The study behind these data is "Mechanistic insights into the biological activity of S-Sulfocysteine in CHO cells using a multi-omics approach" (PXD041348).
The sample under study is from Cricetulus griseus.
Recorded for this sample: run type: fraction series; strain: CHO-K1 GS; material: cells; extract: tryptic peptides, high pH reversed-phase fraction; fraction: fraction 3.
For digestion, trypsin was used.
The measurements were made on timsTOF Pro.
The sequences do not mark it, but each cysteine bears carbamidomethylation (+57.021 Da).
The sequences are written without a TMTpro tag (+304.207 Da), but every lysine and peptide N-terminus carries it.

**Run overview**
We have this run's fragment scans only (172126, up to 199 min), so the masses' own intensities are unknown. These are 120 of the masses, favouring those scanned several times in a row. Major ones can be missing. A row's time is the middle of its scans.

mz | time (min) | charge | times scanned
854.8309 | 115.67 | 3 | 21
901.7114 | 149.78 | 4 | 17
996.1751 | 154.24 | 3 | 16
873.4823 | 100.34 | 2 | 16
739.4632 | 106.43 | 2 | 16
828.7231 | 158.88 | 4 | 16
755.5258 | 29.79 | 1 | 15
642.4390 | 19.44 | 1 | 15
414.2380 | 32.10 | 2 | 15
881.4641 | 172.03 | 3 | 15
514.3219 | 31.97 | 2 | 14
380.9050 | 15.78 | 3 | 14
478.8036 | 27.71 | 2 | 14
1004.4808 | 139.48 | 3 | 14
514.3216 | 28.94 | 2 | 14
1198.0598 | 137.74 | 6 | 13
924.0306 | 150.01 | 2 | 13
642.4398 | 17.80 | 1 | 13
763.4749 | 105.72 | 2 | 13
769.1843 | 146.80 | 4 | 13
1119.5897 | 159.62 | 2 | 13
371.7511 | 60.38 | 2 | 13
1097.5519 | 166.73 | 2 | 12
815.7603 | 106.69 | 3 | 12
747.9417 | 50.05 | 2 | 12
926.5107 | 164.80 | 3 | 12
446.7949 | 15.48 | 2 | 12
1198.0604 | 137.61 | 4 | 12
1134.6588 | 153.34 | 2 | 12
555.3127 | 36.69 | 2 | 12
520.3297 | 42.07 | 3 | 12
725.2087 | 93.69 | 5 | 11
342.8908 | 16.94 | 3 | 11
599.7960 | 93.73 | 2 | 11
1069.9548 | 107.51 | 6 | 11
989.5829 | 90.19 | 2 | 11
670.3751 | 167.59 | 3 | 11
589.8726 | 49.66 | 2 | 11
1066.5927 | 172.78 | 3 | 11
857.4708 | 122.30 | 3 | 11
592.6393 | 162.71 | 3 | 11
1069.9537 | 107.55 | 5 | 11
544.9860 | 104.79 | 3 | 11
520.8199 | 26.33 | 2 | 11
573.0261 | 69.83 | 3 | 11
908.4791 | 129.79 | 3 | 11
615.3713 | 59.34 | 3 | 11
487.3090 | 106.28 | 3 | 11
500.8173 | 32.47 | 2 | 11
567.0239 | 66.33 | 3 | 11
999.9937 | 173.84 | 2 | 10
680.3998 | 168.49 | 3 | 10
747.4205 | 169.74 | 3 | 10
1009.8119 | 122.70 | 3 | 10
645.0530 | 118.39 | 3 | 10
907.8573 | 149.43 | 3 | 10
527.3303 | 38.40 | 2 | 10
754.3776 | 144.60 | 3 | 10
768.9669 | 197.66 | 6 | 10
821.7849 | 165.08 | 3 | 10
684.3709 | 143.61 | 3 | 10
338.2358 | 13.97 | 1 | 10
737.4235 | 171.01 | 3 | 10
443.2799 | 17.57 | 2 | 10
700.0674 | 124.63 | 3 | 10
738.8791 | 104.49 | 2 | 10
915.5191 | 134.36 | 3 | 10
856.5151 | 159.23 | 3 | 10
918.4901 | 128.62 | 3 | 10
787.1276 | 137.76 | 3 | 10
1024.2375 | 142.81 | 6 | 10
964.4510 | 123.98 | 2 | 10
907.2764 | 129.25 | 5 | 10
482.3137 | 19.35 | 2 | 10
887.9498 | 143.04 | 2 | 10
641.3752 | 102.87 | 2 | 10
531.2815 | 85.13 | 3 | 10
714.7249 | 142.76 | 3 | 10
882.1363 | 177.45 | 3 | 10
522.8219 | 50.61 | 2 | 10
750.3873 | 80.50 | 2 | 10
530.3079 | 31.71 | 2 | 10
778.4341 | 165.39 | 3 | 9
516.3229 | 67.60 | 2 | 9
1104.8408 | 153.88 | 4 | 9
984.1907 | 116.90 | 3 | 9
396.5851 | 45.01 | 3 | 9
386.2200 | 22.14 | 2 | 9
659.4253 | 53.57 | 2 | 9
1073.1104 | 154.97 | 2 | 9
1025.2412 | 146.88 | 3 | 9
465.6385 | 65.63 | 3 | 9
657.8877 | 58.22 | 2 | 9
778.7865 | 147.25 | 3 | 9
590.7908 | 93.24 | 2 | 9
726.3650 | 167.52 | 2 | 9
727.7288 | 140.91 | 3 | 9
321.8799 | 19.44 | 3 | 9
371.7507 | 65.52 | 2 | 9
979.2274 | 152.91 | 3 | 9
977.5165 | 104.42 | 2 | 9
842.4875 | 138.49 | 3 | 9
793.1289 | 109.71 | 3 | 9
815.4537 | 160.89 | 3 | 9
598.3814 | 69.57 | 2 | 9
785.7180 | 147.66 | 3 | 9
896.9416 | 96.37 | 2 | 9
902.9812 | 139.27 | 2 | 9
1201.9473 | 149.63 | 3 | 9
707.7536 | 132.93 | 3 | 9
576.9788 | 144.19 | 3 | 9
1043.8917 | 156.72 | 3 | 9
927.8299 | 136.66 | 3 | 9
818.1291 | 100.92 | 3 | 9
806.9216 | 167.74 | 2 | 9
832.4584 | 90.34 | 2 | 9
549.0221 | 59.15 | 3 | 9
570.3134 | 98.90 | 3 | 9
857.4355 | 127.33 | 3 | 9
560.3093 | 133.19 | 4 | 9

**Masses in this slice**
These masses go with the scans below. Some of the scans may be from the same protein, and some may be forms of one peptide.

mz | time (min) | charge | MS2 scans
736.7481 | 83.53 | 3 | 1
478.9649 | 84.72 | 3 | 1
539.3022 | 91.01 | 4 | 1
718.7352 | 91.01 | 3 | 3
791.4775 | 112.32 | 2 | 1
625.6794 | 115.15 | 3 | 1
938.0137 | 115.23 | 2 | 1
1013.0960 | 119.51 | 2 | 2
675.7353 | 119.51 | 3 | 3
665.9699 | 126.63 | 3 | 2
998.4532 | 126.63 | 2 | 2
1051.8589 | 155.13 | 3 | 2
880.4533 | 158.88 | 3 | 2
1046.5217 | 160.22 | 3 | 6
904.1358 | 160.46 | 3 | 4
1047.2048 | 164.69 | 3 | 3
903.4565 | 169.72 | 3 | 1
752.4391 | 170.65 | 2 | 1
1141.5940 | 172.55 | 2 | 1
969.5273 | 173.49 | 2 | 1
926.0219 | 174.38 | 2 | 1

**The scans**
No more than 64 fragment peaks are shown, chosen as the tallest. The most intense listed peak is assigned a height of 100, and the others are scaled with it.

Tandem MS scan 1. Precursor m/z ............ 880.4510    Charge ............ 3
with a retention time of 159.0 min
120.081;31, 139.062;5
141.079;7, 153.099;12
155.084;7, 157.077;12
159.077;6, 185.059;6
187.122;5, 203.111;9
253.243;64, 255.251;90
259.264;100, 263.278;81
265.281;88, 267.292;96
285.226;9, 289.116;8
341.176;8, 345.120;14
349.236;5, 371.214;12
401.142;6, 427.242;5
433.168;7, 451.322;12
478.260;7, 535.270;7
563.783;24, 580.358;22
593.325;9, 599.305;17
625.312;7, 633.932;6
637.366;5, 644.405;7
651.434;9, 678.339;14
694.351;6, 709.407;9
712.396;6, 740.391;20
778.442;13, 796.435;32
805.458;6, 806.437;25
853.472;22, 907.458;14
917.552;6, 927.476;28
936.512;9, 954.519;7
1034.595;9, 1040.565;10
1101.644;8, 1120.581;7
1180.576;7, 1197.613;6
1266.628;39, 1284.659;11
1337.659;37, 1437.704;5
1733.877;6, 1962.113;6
Candidate: NSSFLTDGASAMLIMSEEK (prob. 99%)
Fragment assignments:
imm(F): 120.081
y1: 451.322
y2: 580.358
b3: 593.325
y3: 709.407
a4: 712.396
b4: 740.391
y4-H2O: 778.442
y4: 796.435
b5: 853.472
y5: 927.476
b6-H2O: 936.512
b6: 954.519
y6: 1040.565
b9-NH3: 1180.576
b9: 1197.613
b10-H2O: 1266.628
b10: 1284.659
b11-H2O: 1337.659

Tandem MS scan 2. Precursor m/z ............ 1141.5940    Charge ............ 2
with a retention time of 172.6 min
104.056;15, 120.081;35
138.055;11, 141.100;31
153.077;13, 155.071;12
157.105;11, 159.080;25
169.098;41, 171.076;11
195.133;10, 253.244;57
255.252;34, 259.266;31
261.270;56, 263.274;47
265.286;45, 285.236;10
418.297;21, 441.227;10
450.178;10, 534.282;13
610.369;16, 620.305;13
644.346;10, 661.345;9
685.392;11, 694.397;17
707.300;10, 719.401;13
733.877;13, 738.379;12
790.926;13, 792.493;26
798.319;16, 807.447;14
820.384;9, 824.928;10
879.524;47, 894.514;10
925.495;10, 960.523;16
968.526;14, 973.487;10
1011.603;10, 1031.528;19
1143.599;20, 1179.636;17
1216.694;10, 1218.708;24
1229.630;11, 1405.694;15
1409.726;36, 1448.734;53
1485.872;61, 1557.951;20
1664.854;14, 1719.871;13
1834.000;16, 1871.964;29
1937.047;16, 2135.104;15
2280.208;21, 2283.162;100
Candidate: LNFLSPELPAVAEFSTNE (prob. 65%)
Fragment assignments:
imm(F): 120.081
b1: 418.297
y4: 450.178
b4: 792.493
b5: 879.524
b8: 1218.708
b11: 1485.872
b17: 2135.104

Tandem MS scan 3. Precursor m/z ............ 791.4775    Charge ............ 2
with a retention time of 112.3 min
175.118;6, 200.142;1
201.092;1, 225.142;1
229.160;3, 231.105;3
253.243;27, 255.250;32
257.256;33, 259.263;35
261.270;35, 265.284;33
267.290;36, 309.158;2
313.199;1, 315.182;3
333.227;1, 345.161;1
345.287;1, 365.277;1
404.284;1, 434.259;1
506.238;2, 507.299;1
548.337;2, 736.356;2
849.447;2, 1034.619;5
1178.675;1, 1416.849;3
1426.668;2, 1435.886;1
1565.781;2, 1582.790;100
Candidate: VGSPPLEKF (prob. 60%)
Fragment assignments:
b1: 404.284
b3: 548.337
y6: 1034.619
y8: 1178.675

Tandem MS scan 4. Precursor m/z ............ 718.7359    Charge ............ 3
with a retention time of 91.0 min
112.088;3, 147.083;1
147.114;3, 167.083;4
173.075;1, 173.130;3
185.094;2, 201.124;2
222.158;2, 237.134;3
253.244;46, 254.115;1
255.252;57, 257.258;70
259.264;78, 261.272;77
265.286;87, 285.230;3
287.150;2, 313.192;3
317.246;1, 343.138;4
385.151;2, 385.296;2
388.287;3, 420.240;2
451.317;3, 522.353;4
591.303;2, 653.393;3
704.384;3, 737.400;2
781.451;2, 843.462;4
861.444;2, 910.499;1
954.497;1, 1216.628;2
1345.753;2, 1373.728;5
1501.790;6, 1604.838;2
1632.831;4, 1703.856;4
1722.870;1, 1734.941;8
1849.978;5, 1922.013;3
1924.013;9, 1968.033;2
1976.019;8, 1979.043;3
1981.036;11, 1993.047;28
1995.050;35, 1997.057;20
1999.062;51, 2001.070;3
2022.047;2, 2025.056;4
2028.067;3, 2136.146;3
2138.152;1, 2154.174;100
Candidate: DNGIRPSSLEQMAK (prob. 90%)
Fragment assignments:
imm(R-NH3): 112.088
b1: 420.240
y1: 451.317
y2: 522.353
b3: 591.303
y3: 653.393
b4: 704.384
y4: 781.451
b5-NH3: 843.462
y5: 910.499
b10: 1373.728
b11: 1501.790
a12: 1604.838
b12: 1632.831
b13: 1703.856
y13: 1734.941
precursor: 2154.174

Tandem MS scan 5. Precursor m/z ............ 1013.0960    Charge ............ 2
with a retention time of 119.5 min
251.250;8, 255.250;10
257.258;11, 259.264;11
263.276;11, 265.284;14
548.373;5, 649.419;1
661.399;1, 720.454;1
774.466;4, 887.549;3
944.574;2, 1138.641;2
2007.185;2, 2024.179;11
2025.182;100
Candidate: DQLLLGPTYATPK (prob. 90%)
Fragment assignments:
y2: 548.373
y3: 649.419
y4: 720.454
b4: 774.466
b5: 887.549
b6: 944.574
y8: 1138.641
precursor: 2025.182

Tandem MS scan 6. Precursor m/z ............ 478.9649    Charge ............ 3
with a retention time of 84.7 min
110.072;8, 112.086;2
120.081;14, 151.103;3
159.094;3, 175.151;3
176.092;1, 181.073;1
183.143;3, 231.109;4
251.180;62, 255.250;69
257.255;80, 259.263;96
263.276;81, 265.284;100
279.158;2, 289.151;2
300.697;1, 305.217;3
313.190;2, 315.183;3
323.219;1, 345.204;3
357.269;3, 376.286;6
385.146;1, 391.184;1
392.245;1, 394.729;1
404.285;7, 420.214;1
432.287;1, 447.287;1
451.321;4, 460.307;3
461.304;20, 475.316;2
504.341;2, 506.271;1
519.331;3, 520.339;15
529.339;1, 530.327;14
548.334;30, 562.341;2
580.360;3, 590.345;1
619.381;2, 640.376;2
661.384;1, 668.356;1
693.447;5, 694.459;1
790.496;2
Candidate: VGSPPLEK (prob. 99%)
Fragment assignments:
intact tag: 305.217
a1: 376.286
b1: 404.285
y1: 451.321
b2: 461.304
a3: 520.339
b3-H2O: 530.327
b3: 548.334
y2-H2O: 562.341
y2: 580.360
y3: 693.447
y4: 790.496

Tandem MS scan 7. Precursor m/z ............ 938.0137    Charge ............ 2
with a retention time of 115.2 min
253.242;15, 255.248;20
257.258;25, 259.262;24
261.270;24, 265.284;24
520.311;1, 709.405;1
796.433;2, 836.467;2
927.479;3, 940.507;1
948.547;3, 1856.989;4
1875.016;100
Relative to scan 1, this peptide measures about 764.32 Da lighter. Shared peaks include that scan's y3, y4 and y5.
Candidate: GASAMLIMSEEK (prob. 90%)
Fragment assignments:
b3: 520.311
y3: 709.405
y4: 796.433
y5: 927.479
b7: 948.547
precursor: 1875.016

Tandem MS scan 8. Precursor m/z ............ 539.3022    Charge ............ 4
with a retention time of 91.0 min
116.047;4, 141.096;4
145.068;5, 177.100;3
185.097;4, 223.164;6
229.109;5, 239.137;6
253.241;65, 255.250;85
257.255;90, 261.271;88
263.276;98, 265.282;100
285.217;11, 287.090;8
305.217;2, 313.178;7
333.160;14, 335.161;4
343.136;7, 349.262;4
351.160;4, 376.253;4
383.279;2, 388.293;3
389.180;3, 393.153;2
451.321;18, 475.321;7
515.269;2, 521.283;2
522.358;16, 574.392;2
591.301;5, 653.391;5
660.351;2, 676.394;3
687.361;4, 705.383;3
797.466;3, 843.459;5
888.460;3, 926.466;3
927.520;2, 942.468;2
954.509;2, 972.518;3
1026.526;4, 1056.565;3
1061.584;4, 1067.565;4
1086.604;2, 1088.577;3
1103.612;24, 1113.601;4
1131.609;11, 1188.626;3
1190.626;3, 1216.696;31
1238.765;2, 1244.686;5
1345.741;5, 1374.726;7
Same neutral mass as scan 4, in a different charge state and at about the same time. Shared peaks include scan 4's b3, y1, y2 and y3.
Candidate: DNGIRPSSLEQMAK (prob. 90%)
Fragment assignments:
y1: 451.321
y2: 522.358
b3: 591.301
y3: 653.391
b10++: 687.361
b5-NH3: 843.459
a8: 1103.612
b8-H2O: 1113.601
b8: 1131.609
a9: 1216.696
b9: 1244.686

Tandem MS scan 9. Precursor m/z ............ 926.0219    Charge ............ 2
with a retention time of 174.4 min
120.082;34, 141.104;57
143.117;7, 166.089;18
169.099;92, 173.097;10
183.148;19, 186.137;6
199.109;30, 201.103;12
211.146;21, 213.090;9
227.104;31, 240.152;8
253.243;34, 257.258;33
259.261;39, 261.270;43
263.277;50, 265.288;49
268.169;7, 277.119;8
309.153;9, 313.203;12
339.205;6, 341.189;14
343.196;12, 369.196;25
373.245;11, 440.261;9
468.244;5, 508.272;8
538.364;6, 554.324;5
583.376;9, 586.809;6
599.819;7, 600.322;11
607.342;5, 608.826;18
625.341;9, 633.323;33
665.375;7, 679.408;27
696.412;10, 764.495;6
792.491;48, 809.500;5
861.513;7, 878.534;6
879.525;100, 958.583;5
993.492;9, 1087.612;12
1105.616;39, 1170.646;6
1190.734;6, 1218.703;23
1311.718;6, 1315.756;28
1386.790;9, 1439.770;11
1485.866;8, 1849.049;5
Candidate: LNFLSPELPAVAEF (prob. 90%)
Fragment assignments:
imm(F): 120.082
y2-H2O: 277.119
PAVA internal: 339.205
PAVAE internal: 468.244
PELPA internal: 508.272
PELPAV internal: 607.342
y6: 633.323
b3: 679.408
a4: 764.495
b4: 792.491
b5-H2O: 861.513
b5: 879.525
b7-H2O: 1087.612
b7: 1105.616
b8: 1218.703
b9: 1315.756
b10: 1386.790
b11: 1485.866

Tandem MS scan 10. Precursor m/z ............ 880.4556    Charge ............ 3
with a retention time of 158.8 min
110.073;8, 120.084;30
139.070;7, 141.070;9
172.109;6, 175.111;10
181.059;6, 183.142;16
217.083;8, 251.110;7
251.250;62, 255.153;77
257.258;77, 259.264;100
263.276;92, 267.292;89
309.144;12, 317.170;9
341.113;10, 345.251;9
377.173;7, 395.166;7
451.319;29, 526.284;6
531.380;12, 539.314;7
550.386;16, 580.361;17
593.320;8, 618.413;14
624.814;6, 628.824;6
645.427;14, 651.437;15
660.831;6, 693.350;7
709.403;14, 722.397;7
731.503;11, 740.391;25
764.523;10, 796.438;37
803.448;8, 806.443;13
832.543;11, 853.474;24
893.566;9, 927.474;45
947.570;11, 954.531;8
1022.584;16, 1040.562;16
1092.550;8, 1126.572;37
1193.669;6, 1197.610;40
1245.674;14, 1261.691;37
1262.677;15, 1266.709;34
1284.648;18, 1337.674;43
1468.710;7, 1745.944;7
The same precursor as scan 1 and at about the same time. Shared peaks include that scan's b9, b10, y1, y2, y3, y4, y5 and y6.
Candidate: NSSFLTDGASAMLIMSEEK (prob. 99%)
Fragment assignments:
y1: 451.319
y2: 580.361
b3: 593.320
y3: 709.403
b4: 740.391
y4: 796.438
b5: 853.474
y5: 927.474
b6: 954.531
y6: 1040.562
b8: 1126.572
b9: 1197.610
b10: 1284.648
b11-H2O: 1337.674
b12-H2O: 1468.710

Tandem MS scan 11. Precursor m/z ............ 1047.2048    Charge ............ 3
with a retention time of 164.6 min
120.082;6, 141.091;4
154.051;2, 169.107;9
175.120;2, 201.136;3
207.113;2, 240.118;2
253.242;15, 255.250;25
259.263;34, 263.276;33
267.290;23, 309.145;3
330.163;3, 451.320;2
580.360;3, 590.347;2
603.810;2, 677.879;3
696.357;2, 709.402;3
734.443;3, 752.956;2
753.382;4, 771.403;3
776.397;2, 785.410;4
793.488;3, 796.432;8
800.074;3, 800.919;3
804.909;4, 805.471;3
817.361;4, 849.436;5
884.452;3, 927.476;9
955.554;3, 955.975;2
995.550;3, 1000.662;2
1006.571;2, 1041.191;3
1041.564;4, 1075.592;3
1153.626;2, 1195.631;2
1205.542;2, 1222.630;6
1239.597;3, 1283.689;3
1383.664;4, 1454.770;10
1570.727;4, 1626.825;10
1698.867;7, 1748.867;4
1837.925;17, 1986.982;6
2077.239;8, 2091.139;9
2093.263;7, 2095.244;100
Against scan 10, this peptide measures about 500.25 Da heavier. The peaks in common include scan 10's y1, y2, y3, y4 and y5. Shifted by that mass: that scan's b6 to 1454.770 (b12 here), b8 to 1626.825 (b14 here).
Candidate: GTVTAANSSFLTDGASAMLIMSEEK (prob. 90%)
Fragment assignments:
imm(F): 120.082
y1: 451.320
y2: 580.360
y3: 709.402
b5: 734.443
y4: 796.432
b6: 805.471
y5: 927.476
precursor-H2O+++: 1041.191
y7: 1153.626
b10-H2O: 1222.630
b12: 1454.770
b14: 1626.825
b17-H2O: 1837.925
b18: 1986.982

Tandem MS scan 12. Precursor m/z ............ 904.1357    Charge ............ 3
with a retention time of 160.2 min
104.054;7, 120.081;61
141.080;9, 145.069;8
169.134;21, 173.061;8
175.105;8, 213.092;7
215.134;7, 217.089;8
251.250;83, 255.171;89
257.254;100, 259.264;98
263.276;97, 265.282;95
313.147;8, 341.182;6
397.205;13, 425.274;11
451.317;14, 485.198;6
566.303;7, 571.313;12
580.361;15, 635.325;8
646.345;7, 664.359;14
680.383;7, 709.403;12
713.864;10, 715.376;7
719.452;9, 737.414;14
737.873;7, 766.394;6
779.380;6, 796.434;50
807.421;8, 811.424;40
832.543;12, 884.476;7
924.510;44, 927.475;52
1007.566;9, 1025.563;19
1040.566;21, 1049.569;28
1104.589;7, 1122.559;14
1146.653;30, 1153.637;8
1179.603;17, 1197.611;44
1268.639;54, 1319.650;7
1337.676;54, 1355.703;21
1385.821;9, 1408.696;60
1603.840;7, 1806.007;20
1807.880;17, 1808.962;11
Compared with scan 10, this peptide measures about 71.04 Da heavier. Shared peaks include that scan's y1, y2, y3, y4, y5 and y6. Moved by the same mass: that scan's b3 to 664.359 (b4 here), b4 to 811.424 (b5 here), b5 to 924.510 (b6 here), b6 to 1025.563 (b7 here), b8 to 1197.611 (b9 here).
Candidate: ANSSFLTDGASAMLIMSEEK (prob. 99%)
Fragment assignments:
imm(M): 104.054
imm(F): 120.081
y1: 451.317
y2: 580.361
b4-H2O: 646.345
b4: 664.359
y3: 709.403
y4: 796.434
b5: 811.424
b6: 924.510
y5: 927.475
b7: 1025.563
y6: 1040.566
b8-H2O: 1122.559
y7: 1153.637
b9-H2O: 1179.603
b9: 1197.611
b10: 1268.639
b11-H2O: 1337.676
precursor++: 1355.703
b12-H2O: 1408.696

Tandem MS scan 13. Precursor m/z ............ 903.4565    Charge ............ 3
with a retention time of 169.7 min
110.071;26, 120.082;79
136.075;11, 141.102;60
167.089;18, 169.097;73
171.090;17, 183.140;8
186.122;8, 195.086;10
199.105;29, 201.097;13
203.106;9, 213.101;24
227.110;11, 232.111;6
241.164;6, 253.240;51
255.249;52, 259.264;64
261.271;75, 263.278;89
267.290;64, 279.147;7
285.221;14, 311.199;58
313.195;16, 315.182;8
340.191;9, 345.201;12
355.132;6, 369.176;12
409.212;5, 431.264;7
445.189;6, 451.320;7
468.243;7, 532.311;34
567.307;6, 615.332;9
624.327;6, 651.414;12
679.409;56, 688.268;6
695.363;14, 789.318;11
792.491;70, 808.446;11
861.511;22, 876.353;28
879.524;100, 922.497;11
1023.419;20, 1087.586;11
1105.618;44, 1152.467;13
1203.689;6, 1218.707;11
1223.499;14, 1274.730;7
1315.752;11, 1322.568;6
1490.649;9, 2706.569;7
Compared with scan 9, the neutral mass is about 857.32 Da heavier. The peaks in common include that scan's b3, b4, b5, b7, b8 and b9. Shifted by that mass: scan 9's y6 to 1490.649 (y14 here).
Candidate: LNFLSPELPAVAEFSTNETMGH (prob. 99%)
Fragment assignments:
imm(H): 110.071
imm(F): 120.082
y2-H2O: 195.086
y2: 213.101
y4: 445.189
PAVAE internal: 468.243
a3: 651.414
b3: 679.409
y6: 688.268
y7: 789.318
b4: 792.491
b5-H2O: 861.511
y8: 876.353
b5: 879.524
y9: 1023.419
b7: 1105.618
y10: 1152.467
b8: 1218.707
y11: 1223.499
b9: 1315.752
y12: 1322.568
y14: 1490.649

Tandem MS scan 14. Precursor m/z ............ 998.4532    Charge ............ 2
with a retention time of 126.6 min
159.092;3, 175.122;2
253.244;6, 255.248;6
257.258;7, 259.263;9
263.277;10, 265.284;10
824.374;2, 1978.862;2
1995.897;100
Candidate: AMDSDWFAQNYMGR (prob. 60%)
Fragment assignments:
imm(W): 159.092
y1: 175.122
b5: 824.374
precursor: 1995.897

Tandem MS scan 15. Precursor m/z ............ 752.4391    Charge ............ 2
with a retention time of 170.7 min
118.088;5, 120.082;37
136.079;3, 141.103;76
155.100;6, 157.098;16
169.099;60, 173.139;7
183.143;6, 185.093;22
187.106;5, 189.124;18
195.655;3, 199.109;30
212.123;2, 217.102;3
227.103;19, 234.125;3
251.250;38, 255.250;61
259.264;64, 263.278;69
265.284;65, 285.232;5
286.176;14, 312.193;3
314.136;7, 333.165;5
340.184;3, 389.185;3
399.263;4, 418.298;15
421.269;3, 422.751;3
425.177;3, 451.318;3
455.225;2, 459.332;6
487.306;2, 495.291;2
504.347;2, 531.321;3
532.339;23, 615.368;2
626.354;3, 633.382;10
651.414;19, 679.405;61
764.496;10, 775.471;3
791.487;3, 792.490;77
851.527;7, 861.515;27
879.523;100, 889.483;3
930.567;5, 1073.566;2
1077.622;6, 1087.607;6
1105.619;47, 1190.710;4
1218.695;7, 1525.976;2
Compared with scan 9, the neutral mass is about 347.17 Da lighter. The peaks in common include that scan's b3, b4, b5, b7 and b8.
Candidate: LNFLSPELPAV (prob. 99%)
Fragment assignments:
y1: 118.088
imm(F): 120.082
SP-CO internal: 157.098
SP internal: 185.093
y2: 189.124
PE-CO internal: 199.109
PE internal: 227.103
y3: 286.176
SPE internal: 314.136
PEL internal: 340.184
y4: 399.263
b1: 418.298
a2: 504.347
b2: 532.339
a3: 651.414
b3: 679.405
a4: 764.496
b4-NH3: 775.471
b4: 792.490
a5: 851.527
b5-H2O: 861.515
b5: 879.523
a7: 1077.622
b7-H2O: 1087.607
b7: 1105.619
a8: 1190.710
b8: 1218.695

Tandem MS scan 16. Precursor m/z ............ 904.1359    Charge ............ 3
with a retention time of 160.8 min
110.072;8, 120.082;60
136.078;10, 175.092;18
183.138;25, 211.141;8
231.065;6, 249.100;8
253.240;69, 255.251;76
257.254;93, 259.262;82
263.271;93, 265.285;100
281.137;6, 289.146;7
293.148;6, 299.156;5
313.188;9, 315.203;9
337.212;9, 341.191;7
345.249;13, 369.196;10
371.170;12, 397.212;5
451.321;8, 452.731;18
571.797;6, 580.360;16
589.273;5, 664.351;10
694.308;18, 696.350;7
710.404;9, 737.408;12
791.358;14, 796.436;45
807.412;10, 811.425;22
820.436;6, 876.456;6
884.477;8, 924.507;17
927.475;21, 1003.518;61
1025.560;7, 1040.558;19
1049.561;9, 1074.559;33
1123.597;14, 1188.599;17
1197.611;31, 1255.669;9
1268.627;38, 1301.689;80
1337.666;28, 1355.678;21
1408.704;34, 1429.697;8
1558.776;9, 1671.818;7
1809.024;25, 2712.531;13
Same precursor as scan 12. Recurring here: scan 12's b7, b9, b10, y1, y2, y4, y5 and y6.
Candidate: ANSSFLTDGASAMLIMSEEK (prob. 99%)
Fragment assignments:
imm(F): 120.082
y1: 451.321
y2: 580.360
b4: 664.351
y4: 796.436
b5: 811.425
b6: 924.507
y5: 927.475
b7: 1025.560
y6: 1040.558
b9: 1197.611
b10: 1268.627
b11-H2O: 1337.666
b11: 1355.678
b12-H2O: 1408.704

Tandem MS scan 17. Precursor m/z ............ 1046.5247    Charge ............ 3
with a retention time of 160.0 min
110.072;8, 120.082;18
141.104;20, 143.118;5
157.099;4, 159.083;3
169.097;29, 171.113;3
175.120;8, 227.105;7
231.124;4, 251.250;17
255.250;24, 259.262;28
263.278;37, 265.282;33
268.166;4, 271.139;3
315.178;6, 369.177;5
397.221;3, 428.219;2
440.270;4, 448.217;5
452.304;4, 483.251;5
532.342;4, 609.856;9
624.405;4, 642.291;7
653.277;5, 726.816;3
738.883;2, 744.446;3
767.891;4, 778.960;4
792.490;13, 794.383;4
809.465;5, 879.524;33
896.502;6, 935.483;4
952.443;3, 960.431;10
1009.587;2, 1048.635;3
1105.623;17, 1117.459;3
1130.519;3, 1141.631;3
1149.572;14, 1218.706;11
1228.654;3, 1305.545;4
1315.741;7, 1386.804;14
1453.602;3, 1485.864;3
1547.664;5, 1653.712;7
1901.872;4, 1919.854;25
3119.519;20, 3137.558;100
Compared with scan 13, the neutral mass is about 429.20 Da heavier. The peaks in common include scan 13's b4, b5, b7, b8 and b9. Moved by the same mass: that scan's y2 to 642.291 (y6 here), y6 to 1117.459 (y10 here), y8 to 1305.545 (y12 here), y14 to 1919.854 (y18 here).
Candidate: LNFLSPELPAVAEFSTNETMGHSADR (prob. 99%)
Fragment assignments:
imm(H): 110.072
imm(F): 120.082
y1: 175.120
PAV internal: 268.166
y4: 448.217
b2: 532.342
y6: 642.291
y12++: 653.277
y13++: 726.816
b4: 792.490
b5: 879.524
y18++: 960.431
b7: 1105.623
y10: 1117.459
b8: 1218.706
y12: 1305.545
b9: 1315.741
b10: 1386.804
b11: 1485.864
y18-H2O: 1901.872
y18: 1919.854
precursor: 3137.558

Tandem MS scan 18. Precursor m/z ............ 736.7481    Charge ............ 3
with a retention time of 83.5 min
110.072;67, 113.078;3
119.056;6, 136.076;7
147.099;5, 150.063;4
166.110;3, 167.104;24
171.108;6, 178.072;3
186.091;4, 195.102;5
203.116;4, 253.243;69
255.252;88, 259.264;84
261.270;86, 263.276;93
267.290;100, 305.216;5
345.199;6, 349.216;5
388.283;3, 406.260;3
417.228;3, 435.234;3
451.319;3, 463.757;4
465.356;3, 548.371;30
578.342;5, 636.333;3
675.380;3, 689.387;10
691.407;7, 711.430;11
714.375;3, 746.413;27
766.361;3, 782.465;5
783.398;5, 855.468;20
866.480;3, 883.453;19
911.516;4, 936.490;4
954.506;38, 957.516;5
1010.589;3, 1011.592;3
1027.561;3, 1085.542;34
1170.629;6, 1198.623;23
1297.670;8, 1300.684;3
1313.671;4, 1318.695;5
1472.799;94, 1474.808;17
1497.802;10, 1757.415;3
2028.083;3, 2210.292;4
Candidate: AAGGQGHAMIVEAYPK (prob. 90%)
Fragment assignments:
imm(H): 110.072
imm(Y): 136.076
intact tag: 305.216
y1: 451.319
y2: 548.371
b5: 689.387
y3: 711.430
b6: 746.413
y4: 782.465
a7: 855.468
b7: 883.453
y5: 911.516
b8-H2O: 936.490
b8: 954.506
y6: 1010.589
y6 13C: 1011.592
b9: 1085.542
a10: 1170.629
b10: 1198.623
b13: 1497.802

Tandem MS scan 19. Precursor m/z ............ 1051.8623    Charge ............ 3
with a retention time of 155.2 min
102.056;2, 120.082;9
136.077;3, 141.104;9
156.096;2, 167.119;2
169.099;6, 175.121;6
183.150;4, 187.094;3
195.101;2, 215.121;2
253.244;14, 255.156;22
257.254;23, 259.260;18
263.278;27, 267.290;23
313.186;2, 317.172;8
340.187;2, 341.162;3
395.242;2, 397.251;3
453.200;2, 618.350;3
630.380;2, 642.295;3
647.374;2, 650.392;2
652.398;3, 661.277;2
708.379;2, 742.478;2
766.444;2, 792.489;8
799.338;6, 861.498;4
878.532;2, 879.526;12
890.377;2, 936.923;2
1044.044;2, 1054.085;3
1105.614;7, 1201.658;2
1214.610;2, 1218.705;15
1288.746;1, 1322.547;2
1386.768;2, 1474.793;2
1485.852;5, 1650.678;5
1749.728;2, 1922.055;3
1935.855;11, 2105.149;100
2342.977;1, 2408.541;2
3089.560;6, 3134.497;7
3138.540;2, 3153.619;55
Against scan 17, the neutral mass is about 16.01 Da heavier. The peaks in common include scan 17's b4, b5, b7, b8, b11, y1 and y6. Moved by the same mass, divided by the ion's charge: that scan's y12++ to 661.277, y18 to 1935.855.
Candidate: LNFLSPELPAVAEFSTNETM[Oxidation]GHSADR (prob. 90%)
Fragment assignments:
imm(E): 102.056
imm(F): 120.082
y1: 175.121
y6: 642.295
y12++: 661.277
b4: 792.489
y14++: 799.338
b5: 879.526
y8: 890.377
b7: 1105.614
b8-NH3: 1201.658
b8: 1218.705
b10: 1386.768
b11: 1485.852
y15-H2O: 1650.678
y16-H2O: 1749.728
y18: 1935.855

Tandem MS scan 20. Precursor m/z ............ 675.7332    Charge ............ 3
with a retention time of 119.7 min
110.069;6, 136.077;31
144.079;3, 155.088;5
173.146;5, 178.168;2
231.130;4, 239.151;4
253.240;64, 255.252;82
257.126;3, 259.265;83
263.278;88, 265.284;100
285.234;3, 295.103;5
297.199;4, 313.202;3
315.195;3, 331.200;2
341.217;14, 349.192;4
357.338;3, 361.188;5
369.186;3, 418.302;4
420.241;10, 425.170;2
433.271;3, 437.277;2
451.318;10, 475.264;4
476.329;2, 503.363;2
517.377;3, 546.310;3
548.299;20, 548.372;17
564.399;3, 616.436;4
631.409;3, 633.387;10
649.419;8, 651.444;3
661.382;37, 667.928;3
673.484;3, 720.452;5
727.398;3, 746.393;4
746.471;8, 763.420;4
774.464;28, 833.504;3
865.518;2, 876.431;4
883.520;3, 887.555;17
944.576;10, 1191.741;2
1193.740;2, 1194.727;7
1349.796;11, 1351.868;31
The same neutral mass as scan 5, in a different charge state and at about the same time. Recurring here: that scan's b4, b5, b6, y2, y3 and y4.
Candidate: DQLLLGPTYATPK (prob. 99%)
Fragment assignments:
imm(Y): 136.077
b1: 420.241
y1: 451.318
b2: 548.299
y2: 548.372
y3-H2O: 631.409
a3: 633.387
y3: 649.419
b3: 661.382
y4: 720.452
a4: 746.471
b4: 774.464
y5: 883.520
b5: 887.555
b6: 944.576

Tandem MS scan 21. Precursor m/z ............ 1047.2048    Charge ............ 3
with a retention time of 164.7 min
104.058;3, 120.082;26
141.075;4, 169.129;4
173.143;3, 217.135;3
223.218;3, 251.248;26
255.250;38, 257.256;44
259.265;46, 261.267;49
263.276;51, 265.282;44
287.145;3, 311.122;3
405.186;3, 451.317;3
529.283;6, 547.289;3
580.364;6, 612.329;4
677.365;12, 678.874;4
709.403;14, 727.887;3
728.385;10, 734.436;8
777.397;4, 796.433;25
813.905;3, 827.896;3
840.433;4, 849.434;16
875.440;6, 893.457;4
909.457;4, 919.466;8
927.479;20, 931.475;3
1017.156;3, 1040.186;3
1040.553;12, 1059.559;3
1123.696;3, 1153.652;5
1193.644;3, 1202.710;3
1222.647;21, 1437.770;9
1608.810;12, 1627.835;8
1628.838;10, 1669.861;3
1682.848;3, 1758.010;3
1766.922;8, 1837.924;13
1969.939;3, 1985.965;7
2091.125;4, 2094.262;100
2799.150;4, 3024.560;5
The same precursor as scan 11 and at about the same time. The peaks in common include that scan's b5, y1, y2, y3, y4, y5 and y7.
Candidate: GTVTAANSSFLTDGASAMLIMSEEK (prob. 90%)
Fragment assignments:
imm(F): 120.082
y1: 451.317
y2: 580.364
y3: 709.403
b5: 734.436
y12-NH3++: 777.397
y4: 796.433
y5-H2O: 909.457
y5: 927.479
y6: 1040.553
y7: 1153.652
b10-H2O: 1222.647
b12-NH3: 1437.770
b14-H2O: 1608.810
b16-H2O: 1766.922
b17-H2O: 1837.924
b18-NH3: 1969.939

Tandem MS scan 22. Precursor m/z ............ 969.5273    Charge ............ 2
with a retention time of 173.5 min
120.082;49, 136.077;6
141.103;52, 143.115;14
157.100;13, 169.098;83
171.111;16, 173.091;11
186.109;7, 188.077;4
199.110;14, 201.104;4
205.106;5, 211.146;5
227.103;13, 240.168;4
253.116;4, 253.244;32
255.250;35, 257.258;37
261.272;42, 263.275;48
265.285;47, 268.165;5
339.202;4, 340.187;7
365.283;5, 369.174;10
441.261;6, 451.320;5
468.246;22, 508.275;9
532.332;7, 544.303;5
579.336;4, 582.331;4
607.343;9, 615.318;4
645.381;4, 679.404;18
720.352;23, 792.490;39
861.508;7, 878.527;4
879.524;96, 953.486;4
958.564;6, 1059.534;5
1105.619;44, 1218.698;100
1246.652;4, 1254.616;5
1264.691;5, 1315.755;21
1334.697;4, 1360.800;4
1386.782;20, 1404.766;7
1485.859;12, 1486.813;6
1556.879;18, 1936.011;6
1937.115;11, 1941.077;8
Relative to scan 9, this peptide measures about 87.01 Da heavier. Recurring here: that scan's b3, b4, b5, b7, b8, b9, b10 and b11.
Candidate: LNFLSPELPAVAEFS (prob. 99%)
Fragment assignments:
imm(F): 120.082
PA-CO internal: 141.103
PA internal: 169.098
AV internal: 171.111
PE internal: 227.103
y2: 253.116
PAV internal: 268.165
PAVA internal: 339.202
PEL internal: 340.187
PAVAE internal: 468.246
PELPA internal: 508.275
b2: 532.332
PELPAV internal: 607.343
b3: 679.404
y7: 720.352
b4: 792.490
b5-H2O: 861.508
b5: 879.524
b6-H2O: 958.564
y10: 1059.534
b7: 1105.619
b8: 1218.698
b9: 1315.755
b10: 1386.782
b11: 1485.859
b12: 1556.879

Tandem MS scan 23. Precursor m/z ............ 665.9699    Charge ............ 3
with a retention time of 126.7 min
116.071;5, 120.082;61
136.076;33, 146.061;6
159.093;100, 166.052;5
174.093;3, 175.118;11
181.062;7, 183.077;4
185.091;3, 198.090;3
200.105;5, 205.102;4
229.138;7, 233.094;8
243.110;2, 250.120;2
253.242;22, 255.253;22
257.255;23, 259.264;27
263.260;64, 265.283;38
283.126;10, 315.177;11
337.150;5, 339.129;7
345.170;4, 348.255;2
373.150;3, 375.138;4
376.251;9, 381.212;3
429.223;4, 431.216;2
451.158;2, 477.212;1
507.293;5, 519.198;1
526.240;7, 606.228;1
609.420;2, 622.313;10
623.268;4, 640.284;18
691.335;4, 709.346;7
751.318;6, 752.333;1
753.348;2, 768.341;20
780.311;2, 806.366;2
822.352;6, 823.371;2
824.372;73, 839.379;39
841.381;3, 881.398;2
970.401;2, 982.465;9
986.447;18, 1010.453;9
Candidate: AMDSDWFAQNYMGR (prob. 99%)
Fragment assignments:
imm(F): 120.082
imm(Y): 136.076
imm(W): 159.093
y1: 175.118
y3-H2O: 345.170
a1: 348.255
b1: 376.251
b2: 507.293
y4: 526.240
b3: 622.313
y5: 640.284
b4-H2O: 691.335
b4: 709.346
y6-NH3: 751.318
y6: 768.341
b5-H2O: 806.366
y7-NH3: 822.352
b5: 824.372
y7: 839.379
y8: 986.447
b6: 1010.453

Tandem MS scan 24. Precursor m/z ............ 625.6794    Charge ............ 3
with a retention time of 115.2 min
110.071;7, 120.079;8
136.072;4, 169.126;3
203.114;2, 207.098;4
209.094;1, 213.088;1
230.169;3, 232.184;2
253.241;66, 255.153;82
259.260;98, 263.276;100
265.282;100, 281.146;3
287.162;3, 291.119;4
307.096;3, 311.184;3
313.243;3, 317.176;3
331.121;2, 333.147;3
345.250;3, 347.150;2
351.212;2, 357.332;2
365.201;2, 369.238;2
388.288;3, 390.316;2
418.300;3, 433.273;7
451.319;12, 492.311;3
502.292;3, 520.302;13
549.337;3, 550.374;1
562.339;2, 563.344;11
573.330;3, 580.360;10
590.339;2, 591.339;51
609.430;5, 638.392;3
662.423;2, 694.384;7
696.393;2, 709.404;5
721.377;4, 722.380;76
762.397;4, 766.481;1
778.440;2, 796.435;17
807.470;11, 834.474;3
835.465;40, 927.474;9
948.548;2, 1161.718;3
Same neutral mass as scan 7, in a different charge state and at about the same time. Recurring here: that scan's b3, b7, y3, y4 and y5.
Candidate: GASAMLIMSEEK (prob. 99%)
Fragment assignments:
b2: 433.273
y1: 451.319
a3: 492.311
b3-H2O: 502.292
b3: 520.302
a4: 563.344
b4-H2O: 573.330
y2: 580.360
b4: 591.339
a5: 694.384
y3: 709.404
b5: 722.380
y4: 796.435
a6: 807.470
b6: 835.465
y5: 927.474
b7: 948.548

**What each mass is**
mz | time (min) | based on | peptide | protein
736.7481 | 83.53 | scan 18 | AAGGQGHAMIVEAYPK | Hadhb
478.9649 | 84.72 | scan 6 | VGSPPLEK | Hadhb
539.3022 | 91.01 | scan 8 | DNGIRPSSLEQMAK | Hadhb
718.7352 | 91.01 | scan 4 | DNGIRPSSLEQMAK | Hadhb
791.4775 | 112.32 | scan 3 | VGSPPLEKF (uncertain) | Hadhb, if the peptide is right
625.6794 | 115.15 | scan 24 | GASAMLIMSEEK | Hadhb
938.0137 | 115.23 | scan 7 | GASAMLIMSEEK | Hadhb
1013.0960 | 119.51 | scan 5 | DQLLLGPTYATPK | Hadhb
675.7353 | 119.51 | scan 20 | DQLLLGPTYATPK | Hadhb
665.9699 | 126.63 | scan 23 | AMDSDWFAQNYMGR | Hadhb
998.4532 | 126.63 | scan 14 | AMDSDWFAQNYMGR (uncertain) | Hadhb, if the peptide is right
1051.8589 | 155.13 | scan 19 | LNFLSPELPAVAEFSTNETM[Oxidation]GHSADR | Hadhb
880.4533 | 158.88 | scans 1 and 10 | NSSFLTDGASAMLIMSEEK | Hadhb
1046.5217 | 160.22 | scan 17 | LNFLSPELPAVAEFSTNETMGHSADR | Hadhb
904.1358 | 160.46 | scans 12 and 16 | ANSSFLTDGASAMLIMSEEK | Hadhb
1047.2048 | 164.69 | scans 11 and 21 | GTVTAANSSFLTDGASAMLIMSEEK | Hadhb
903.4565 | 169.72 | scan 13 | LNFLSPELPAVAEFSTNETMGH | Hadhb
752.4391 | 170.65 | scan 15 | LNFLSPELPAV | Hadhb
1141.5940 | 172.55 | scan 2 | LNFLSPELPAVAEFSTNE (uncertain) | Hadhb, if the peptide is right
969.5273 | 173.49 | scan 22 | LNFLSPELPAVAEFS | Hadhb
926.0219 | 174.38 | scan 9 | LNFLSPELPAVAEF | Hadhb

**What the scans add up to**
- Scans 1, 4, 5, 6, 7, 8, 9, 10, 11, 12, 13, 15, 16, 17, 18, 19, 20, 21, 22, 23 and 24: 14 peptides of Trifunctional enzyme subunit beta, mitochondrial (Hadhb, A0A8C2MCX5). These scans cover residues 205-230, 279-292, 302-326, 350-362, 393-406, 410-417 and 460-475 of its 475 residues. Scans 2, 3 and 14 may belong here too.